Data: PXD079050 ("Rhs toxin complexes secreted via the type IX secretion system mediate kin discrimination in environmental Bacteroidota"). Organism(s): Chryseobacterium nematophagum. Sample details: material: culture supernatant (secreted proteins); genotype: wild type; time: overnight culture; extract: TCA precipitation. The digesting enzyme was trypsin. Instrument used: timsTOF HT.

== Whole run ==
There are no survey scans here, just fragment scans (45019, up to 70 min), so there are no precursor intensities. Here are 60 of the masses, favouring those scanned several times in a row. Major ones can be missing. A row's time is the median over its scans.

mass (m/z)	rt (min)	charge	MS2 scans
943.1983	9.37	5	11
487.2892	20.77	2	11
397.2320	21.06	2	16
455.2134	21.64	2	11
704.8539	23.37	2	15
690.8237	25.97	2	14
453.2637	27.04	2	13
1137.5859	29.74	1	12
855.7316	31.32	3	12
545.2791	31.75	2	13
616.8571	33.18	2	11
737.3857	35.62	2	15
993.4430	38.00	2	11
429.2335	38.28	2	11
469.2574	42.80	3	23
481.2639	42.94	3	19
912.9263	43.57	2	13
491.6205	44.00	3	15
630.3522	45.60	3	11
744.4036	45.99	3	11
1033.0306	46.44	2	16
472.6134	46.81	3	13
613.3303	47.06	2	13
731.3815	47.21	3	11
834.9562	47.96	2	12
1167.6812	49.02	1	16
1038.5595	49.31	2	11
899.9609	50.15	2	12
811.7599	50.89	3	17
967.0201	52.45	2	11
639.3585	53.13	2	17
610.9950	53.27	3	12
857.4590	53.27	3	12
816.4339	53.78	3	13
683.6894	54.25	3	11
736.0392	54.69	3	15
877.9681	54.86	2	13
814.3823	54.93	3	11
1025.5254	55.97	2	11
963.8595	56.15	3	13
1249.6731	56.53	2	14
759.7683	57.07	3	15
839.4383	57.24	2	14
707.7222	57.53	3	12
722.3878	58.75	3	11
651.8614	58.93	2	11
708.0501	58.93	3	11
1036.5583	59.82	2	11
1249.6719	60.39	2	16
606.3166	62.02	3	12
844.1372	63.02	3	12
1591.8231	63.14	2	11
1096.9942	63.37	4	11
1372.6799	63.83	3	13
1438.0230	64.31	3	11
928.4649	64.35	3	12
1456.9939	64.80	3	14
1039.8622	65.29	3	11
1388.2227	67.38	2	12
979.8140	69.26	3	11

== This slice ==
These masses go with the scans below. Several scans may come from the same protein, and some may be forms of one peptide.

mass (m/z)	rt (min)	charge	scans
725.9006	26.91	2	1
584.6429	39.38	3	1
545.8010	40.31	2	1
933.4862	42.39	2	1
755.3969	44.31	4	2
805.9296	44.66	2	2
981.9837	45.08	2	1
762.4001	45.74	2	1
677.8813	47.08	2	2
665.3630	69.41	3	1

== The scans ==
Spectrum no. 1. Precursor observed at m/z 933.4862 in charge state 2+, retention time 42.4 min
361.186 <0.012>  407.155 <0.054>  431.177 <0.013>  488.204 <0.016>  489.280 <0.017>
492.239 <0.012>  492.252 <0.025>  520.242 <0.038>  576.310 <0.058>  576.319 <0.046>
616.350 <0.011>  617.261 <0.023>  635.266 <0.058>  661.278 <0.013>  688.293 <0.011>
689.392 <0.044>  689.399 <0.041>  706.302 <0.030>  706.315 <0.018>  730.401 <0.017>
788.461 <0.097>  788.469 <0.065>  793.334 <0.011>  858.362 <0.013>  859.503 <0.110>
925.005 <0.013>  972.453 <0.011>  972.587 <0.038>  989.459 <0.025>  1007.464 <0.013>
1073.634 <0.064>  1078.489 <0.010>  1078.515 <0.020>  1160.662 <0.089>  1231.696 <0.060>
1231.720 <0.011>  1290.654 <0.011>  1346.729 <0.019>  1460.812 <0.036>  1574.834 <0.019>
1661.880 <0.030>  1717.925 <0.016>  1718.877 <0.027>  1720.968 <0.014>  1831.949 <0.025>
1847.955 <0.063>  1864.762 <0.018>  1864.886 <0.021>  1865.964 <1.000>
Candidate sequences: {"FGSDLDASTLAVISKGER": "99%"}
Ion assignments: 361.186 = y3, 407.155 = b4, 431.177 = internal SDLD, 489.280 = y4, 520.242 = b5, 576.310 = y5, 616.350 = y12^2, 617.261 = b6-18, 635.266 = b6, 688.293 = b7-18, 689.392 = y6, 706.302 = b7, 730.401 = y14^2, 788.461 = y7, 793.334 = b8, 859.503 = y8, 972.587 = y9, 989.459 = b10-18, 1007.464 = b10, 1073.634 = y10, 1078.515 = b11, 1160.662 = y11, 1231.696 = y12, 1290.654 = b13, 1346.729 = y13, 1574.834 = y15, 1661.880 = y16, 1718.877 = y17, 1865.964 = precursor

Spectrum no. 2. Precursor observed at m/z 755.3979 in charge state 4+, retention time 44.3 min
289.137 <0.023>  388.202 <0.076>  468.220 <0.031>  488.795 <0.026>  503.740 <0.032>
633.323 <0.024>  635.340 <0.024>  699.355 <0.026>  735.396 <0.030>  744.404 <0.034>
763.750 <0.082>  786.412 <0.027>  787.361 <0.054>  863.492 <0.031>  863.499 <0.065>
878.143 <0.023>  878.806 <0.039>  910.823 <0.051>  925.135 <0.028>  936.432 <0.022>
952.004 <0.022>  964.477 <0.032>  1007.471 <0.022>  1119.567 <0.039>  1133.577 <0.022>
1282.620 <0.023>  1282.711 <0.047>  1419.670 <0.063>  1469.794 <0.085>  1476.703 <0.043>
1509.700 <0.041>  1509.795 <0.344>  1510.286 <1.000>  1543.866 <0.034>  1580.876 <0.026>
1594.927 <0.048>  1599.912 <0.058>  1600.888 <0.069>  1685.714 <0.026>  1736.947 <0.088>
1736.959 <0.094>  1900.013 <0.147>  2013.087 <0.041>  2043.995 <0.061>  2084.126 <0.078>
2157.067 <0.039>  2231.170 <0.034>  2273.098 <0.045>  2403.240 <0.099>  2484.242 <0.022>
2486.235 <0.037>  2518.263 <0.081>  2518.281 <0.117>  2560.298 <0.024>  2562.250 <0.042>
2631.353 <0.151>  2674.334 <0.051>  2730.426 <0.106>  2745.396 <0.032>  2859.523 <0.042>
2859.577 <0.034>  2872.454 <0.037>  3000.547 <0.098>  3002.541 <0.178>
Candidate sequences: no confident match

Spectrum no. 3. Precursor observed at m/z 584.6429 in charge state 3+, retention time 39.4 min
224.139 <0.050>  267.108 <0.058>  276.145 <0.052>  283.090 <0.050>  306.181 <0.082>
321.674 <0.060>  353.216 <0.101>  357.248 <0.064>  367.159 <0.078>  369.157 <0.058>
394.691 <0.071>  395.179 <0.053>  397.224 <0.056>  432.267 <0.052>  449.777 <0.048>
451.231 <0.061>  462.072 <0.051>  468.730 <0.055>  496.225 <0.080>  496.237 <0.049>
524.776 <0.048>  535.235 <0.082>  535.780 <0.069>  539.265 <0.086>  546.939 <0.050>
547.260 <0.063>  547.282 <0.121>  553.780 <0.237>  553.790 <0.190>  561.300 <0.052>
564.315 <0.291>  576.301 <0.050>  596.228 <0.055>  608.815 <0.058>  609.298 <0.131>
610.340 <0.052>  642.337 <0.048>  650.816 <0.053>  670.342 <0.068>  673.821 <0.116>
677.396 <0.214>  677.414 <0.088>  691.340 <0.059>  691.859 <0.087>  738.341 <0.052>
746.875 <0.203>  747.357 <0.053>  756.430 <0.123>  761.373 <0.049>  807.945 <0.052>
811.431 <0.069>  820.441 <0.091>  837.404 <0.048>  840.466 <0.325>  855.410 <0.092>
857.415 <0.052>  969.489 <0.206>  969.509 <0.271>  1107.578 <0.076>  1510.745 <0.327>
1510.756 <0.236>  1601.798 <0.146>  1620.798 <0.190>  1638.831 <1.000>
Candidate sequences: {"IKEFQHEYIEFLR": "99%"}
Ion assignments: 267.108 = internal HE, 353.216 = b3-18, 547.282 = y4-17, 553.780 = y8^2, 564.315 = y4, 608.815 = y9-18^2, 609.298 = y9-17^2, 650.816 = b10-17^2, 677.396 = y5, 691.340 = y10^2, 746.875 = y11-18^2, 747.357 = y11-17^2, 840.466 = y6, 969.509 = y7, 1510.745 = y11, 1620.798 = y12-18, 1638.831 = y12

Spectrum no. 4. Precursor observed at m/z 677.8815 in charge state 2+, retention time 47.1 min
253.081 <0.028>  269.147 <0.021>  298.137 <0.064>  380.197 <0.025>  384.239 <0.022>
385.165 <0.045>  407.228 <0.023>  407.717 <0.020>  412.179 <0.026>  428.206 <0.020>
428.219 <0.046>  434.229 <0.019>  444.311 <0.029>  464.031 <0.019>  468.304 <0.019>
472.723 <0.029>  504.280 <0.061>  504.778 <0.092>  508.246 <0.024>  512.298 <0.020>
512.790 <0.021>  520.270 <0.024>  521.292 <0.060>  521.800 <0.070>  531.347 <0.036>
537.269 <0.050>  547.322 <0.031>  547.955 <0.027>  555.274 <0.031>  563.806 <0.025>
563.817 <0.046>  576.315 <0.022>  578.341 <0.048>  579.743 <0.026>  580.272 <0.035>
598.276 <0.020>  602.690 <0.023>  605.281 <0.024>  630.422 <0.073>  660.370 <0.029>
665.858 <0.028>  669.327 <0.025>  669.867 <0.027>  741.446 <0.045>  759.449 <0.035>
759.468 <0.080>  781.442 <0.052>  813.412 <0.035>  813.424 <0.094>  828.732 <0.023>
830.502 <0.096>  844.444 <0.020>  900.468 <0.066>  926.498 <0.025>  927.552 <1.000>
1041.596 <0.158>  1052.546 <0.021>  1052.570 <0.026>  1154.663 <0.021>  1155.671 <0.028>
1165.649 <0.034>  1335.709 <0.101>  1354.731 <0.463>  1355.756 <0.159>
Candidate sequences: {"AEINPAEVSAILK": "99%"}
Ion assignments: 428.219 = b4, 444.311 = y4, 508.246 = b5-17, 512.298 = y10-18^2, 512.790 = y10-17^2, 521.292 = y10^2, 531.347 = y5, 555.274 = internal PAEVSA, 630.422 = y6, 741.446 = y7-18, 759.468 = y7, 830.502 = y8, 927.552 = y9, 1041.596 = y10, 1154.663 = y11, 1155.671 = y11+i

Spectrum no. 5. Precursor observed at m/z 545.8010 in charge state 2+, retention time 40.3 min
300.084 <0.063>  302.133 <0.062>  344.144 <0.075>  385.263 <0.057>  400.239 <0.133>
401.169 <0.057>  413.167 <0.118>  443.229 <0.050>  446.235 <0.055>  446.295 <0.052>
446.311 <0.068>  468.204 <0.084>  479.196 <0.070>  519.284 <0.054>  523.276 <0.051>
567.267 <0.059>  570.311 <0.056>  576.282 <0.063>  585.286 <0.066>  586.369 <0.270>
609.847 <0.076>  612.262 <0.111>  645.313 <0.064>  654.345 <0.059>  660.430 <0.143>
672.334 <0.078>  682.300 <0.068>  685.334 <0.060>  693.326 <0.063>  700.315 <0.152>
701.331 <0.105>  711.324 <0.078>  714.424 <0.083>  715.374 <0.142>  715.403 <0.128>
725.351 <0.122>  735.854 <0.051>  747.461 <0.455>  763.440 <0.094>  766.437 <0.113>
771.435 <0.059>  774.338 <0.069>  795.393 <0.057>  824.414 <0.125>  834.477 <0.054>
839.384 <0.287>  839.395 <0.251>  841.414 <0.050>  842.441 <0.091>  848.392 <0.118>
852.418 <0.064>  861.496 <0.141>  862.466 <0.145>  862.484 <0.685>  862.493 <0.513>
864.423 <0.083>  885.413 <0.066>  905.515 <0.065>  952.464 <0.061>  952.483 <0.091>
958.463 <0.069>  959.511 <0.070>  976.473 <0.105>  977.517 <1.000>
Candidate sequences: {"IDDSITSVLK": "99%"}
Ion assignments: 344.144 = b3, 413.167 = b4-18, 446.295 = y4, 645.313 = b6, 660.430 = y6, 747.461 = y7, 862.484 = y8, 959.511 = y9-18, 977.517 = y9

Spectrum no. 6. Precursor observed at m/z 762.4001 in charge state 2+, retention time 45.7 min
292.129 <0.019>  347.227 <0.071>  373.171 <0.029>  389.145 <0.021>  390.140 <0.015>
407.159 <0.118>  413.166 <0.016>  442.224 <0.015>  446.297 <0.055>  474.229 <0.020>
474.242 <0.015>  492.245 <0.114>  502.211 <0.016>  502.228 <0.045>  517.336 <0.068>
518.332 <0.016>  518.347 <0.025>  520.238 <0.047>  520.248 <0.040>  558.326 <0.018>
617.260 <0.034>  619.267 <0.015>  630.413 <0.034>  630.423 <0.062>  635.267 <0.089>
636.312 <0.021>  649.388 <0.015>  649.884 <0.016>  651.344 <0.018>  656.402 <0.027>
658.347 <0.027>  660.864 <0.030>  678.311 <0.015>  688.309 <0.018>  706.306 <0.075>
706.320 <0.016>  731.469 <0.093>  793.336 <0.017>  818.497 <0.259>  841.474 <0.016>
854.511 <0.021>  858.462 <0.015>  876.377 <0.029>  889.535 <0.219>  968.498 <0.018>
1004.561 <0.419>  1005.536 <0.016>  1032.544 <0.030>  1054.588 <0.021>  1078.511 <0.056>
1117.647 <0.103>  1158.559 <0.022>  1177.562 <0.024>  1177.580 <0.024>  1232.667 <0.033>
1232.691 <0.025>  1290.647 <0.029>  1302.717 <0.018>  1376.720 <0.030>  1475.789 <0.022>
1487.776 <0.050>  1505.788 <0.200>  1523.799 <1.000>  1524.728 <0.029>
Relative to scan 1, this peptide measures about 342.17 Da lighter. Shared peaks include that scan's b4, b5, b6, b7, b8, b11 and b13. Shifted by that mass: that scan's y6 to 347.227 (y3 here), y7 to 446.297 (y4 here), y8 to 517.336 (y5 here), y9 to 630.423 (y6 here), y10 to 731.469 (y7 here).
Candidate sequences: {"FGSDLDASTLAVISK": "99%"}
Ion assignments: 292.129 = b3, 347.227 = y3, 373.171 = internal GSDL, 389.145 = b4-18, 407.159 = b4, 446.297 = y4, 492.245 = a5, 502.228 = b5-18, 517.336 = y5, 520.238 = b5, 617.260 = b6-18, 630.423 = y6, 635.267 = b6, 651.344 = y13-18^2, 678.311 = a7, 706.306 = b7, 731.469 = y7, 793.336 = b8, 818.497 = y8, 876.377 = b9-18, 889.535 = y9, 1004.561 = y10, 1078.511 = b11, 1117.647 = y11, 1177.580 = b12, 1232.667 = y12, 1290.647 = b13, 1376.720 = y14, 1523.799 = precursor

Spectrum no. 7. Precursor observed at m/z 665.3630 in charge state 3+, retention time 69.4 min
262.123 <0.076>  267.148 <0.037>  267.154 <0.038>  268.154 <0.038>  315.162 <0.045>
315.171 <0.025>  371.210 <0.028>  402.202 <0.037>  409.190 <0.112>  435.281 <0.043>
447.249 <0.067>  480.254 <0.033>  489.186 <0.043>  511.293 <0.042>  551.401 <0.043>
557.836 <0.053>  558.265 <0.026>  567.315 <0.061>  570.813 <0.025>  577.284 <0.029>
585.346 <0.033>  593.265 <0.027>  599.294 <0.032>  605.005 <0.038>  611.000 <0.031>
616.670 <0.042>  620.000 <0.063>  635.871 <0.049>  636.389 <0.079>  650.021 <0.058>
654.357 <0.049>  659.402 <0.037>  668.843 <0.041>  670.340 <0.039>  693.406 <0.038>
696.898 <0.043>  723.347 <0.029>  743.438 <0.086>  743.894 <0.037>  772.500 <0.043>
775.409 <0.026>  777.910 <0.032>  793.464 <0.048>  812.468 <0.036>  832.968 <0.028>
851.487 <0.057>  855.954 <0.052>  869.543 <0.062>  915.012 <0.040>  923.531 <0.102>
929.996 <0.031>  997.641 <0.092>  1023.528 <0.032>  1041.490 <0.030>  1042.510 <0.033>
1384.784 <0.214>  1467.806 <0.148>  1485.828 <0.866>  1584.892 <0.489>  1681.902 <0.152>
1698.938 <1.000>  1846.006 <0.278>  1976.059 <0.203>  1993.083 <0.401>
Candidate sequences: not identified
A peptide near this m/z would explain some peaks: FFNVTNTGDKPLVLSNVK, 3+, precursor 665.03. Ions: 409.190 = b3, 723.347 = b6, 869.543 = y8, 997.641 = y9, 1384.784 = y13, 1485.828 = y14, 1584.892 = y15, 1698.938 = y16, 1846.006 = y17

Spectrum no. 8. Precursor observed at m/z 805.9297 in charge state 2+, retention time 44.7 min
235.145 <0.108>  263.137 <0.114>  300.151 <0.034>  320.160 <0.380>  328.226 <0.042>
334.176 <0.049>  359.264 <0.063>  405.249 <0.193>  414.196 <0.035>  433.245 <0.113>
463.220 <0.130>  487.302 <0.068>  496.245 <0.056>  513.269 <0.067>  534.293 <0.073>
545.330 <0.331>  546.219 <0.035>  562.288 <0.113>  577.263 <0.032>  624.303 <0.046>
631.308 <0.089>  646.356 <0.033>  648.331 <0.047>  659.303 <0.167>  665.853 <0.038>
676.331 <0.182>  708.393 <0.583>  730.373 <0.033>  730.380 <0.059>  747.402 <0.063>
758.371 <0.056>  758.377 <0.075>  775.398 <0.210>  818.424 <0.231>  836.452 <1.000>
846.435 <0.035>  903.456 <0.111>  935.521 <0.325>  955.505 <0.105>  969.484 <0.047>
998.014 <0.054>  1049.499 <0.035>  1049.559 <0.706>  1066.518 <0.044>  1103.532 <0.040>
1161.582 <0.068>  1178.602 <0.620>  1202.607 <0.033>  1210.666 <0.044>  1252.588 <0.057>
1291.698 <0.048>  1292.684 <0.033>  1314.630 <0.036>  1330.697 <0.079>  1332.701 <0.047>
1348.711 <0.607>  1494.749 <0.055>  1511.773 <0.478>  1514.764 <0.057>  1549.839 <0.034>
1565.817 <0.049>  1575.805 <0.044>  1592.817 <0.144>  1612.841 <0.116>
Candidate sequences: {"VYGLENVQYGELVK": "99%"}
Ion assignments: 235.145 = a2, 263.137 = b2, 320.160 = b3, 334.176 = internal YGL, 359.264 = y3, 405.249 = a4, 414.196 = internal GLEN, 433.245 = b4, 463.220 = internal YGLE, 534.293 = a5, 545.330 = y5, 562.288 = b5, 648.331 = a6, 659.303 = b6-17, 665.853 = y12-18^2, 676.331 = b6, 708.393 = y6, 747.402 = a7, 758.371 = b7-17, 775.398 = b7, 836.452 = y7, 903.456 = b8, 935.521 = y8, 1049.499 = b9-17, 1049.559 = y9, 1066.518 = b9, 1161.582 = y10-17, 1178.602 = y10, 1252.588 = b11, 1291.698 = y11, 1330.697 = y12-18, 1348.711 = y12, 1494.749 = y13-17, 1511.773 = y13

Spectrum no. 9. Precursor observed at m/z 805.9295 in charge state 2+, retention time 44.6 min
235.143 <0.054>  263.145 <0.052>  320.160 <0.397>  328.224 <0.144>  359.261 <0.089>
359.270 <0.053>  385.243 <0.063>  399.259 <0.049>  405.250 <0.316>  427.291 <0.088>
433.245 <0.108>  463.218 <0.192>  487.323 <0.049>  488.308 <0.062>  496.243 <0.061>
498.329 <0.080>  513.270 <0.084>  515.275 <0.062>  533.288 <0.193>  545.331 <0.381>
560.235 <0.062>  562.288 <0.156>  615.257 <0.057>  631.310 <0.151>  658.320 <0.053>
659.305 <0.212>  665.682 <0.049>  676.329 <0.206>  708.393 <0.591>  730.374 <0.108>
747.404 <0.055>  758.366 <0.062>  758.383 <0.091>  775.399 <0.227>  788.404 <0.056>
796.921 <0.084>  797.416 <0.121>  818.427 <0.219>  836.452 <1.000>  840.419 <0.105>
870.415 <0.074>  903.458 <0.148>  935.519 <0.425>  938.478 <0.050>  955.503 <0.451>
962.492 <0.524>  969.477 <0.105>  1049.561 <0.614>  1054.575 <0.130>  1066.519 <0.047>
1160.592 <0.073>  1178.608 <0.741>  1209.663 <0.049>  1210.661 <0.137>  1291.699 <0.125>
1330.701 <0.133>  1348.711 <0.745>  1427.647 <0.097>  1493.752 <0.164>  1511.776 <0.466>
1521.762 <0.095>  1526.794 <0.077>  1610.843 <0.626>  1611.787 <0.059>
The same precursor as scan 8 and at about the same time. Recurring here: scan 8's y6, y7, y8, y9, y10, y11, y12 and y13.
Candidate sequences: {"VYGLENVQYGELVK": "99%"}
Ion assignments: 235.143 = a2, 320.160 = b3, 359.261 = y3, 405.250 = a4, 433.245 = b4, 463.218 = internal YGLE, 488.308 = y4, 545.331 = y5, 562.288 = b5, 658.320 = b6-18, 659.305 = b6-17, 676.329 = b6, 708.393 = y6, 747.404 = a7, 758.366 = b7-17, 775.399 = b7, 796.921 = precursor-18^2, 797.416 = precursor-17^2, 836.452 = y7, 903.458 = b8, 935.519 = y8, 1049.561 = y9, 1066.519 = b9, 1160.592 = y10-18, 1178.608 = y10, 1291.699 = y11, 1330.701 = y12-18, 1348.711 = y12, 1493.752 = y13-18, 1511.776 = y13, 1610.843 = precursor

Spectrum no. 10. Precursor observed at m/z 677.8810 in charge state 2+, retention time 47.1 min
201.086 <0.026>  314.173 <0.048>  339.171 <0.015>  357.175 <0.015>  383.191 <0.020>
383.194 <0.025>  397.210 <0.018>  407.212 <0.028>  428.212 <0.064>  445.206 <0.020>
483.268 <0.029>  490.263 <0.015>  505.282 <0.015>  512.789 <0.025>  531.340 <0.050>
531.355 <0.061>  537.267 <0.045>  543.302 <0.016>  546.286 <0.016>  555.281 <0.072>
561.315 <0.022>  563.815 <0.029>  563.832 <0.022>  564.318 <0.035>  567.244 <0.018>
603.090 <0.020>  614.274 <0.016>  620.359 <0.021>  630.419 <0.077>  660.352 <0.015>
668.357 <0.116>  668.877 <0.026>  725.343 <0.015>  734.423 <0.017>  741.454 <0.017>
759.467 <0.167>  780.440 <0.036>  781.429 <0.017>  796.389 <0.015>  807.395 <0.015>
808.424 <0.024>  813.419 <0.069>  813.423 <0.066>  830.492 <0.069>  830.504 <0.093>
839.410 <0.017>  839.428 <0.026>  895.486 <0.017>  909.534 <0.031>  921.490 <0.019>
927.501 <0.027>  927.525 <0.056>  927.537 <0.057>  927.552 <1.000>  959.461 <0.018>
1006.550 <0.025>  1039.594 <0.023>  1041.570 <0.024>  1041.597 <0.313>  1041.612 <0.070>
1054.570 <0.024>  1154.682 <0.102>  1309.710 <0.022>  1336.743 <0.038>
Same precursor as scan 4 and at about the same time. The peaks in common include scan 4's b4, y5, y6, y7, y8, y9, y10 and y11.
Candidate sequences: {"AEINPAEVSAILK": "99%"}
Ion assignments: 201.086 = b2, 314.173 = b3, 397.210 = internal PAEV, 428.212 = b4, 512.789 = y10-17^2, 531.355 = y5, 555.281 = internal PAEVSA, 630.419 = y6, 668.877 = precursor-18^2, 725.343 = b7, 741.454 = y7-18, 759.467 = y7, 807.395 = b8-17, 830.504 = y8, 909.534 = y9-18, 927.552 = y9, 1041.597 = y10, 1154.682 = y11

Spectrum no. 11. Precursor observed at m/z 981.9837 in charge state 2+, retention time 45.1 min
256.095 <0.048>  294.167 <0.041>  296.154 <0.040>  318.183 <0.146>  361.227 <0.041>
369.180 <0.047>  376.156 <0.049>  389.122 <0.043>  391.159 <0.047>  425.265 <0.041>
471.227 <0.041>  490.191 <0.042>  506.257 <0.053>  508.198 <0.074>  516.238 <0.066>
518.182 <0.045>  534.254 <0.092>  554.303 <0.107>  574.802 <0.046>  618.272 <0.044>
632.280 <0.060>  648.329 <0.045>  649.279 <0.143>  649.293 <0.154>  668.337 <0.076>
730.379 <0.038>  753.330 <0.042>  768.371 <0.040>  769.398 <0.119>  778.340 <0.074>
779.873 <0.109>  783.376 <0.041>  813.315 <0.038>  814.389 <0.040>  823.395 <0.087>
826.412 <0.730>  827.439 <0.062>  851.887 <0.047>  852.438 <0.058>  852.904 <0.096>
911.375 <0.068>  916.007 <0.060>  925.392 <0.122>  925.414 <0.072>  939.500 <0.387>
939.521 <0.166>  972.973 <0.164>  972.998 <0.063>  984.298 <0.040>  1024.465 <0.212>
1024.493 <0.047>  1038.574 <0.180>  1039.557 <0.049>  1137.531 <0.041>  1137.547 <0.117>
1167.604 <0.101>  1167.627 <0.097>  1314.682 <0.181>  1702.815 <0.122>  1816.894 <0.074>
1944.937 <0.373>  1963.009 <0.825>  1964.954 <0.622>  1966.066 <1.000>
Candidate sequences: {"FIGSEDFEVLGTNEIHR": "99%"}
Ion assignments: 294.167 = y2-18, 318.183 = b3, 425.265 = y3, 506.257 = a5, 516.238 = b5-18, 534.254 = b5, 554.303 = y4, 649.279 = b6, 668.337 = y5, 769.398 = y6, 778.340 = b7-18, 779.873 = y13^2, 814.389 = y14-18^2, 823.395 = y14^2, 826.412 = y7, 925.392 = b8, 939.500 = y8, 972.973 = precursor-18^2, 1024.465 = b9, 1038.574 = y9, 1137.547 = b10, 1167.604 = y10, 1314.682 = y11, 1702.815 = y15

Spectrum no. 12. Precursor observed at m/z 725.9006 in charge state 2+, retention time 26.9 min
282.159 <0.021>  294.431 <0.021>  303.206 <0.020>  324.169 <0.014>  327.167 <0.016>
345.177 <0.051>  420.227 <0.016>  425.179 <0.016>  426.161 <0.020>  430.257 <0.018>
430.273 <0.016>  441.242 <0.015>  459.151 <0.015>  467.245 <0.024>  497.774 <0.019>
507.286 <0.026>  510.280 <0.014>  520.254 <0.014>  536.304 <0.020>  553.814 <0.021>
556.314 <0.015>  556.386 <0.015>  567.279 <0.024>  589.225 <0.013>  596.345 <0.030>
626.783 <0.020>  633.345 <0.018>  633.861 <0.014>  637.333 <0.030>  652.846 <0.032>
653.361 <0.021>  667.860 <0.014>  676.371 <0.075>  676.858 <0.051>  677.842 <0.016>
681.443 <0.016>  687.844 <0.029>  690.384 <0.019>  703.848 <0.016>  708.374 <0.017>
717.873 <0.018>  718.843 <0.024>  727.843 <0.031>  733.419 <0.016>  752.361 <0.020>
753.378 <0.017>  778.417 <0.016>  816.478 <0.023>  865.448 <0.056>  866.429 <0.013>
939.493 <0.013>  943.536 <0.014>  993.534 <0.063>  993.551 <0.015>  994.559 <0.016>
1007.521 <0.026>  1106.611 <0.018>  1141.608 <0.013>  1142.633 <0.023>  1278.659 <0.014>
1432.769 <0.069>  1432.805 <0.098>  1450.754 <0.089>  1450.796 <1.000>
Candidate sequences: {"VSGTLKLDQAQYK": "99%"}
Ion assignments: 327.167 = b4-18, 345.177 = b4, 420.227 = y3-18, 507.286 = b10^2, 553.814 = y9^2, 637.333 = y5, 652.846 = b12^2, 667.860 = y12-17^2, 676.371 = y12^2, 681.443 = b7-18, 752.361 = y6, 865.448 = y7, 993.534 = y8, 1106.611 = y9, 1141.608 = b11, 1450.796 = precursor

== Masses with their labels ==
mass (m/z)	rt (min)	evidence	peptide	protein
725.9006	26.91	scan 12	VSGTLKLDQAQYK	atpA
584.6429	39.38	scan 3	IKEFQHEYIEFLR	atpA
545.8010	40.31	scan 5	IDDSITSVLK	atpA
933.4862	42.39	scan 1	FGSDLDASTLAVISKGER	atpA
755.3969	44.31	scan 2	unknown	-
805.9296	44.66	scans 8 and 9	VYGLENVQYGELVK	atpA
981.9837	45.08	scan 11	FIGSEDFEVLGTNEIHR	UDP-3-O-(3-hydroxymyristoyl)glucosamine N-acyltransferase (A0A3M7LAV7)
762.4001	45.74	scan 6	FGSDLDASTLAVISK	atpA
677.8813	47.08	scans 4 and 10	AEINPAEVSAILK	atpA
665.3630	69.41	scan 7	unknown	-

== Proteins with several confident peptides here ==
- Scans 1, 3, 4, 5, 6, 8, 9, 10 and 12: 7 peptides of ATP synthase subunit alpha (atpA, A0A3M7L6V7). These scans cover residues 2-14, 42-55, 403-415, 423-440, 478-490 and 505-514 of its 525 residues.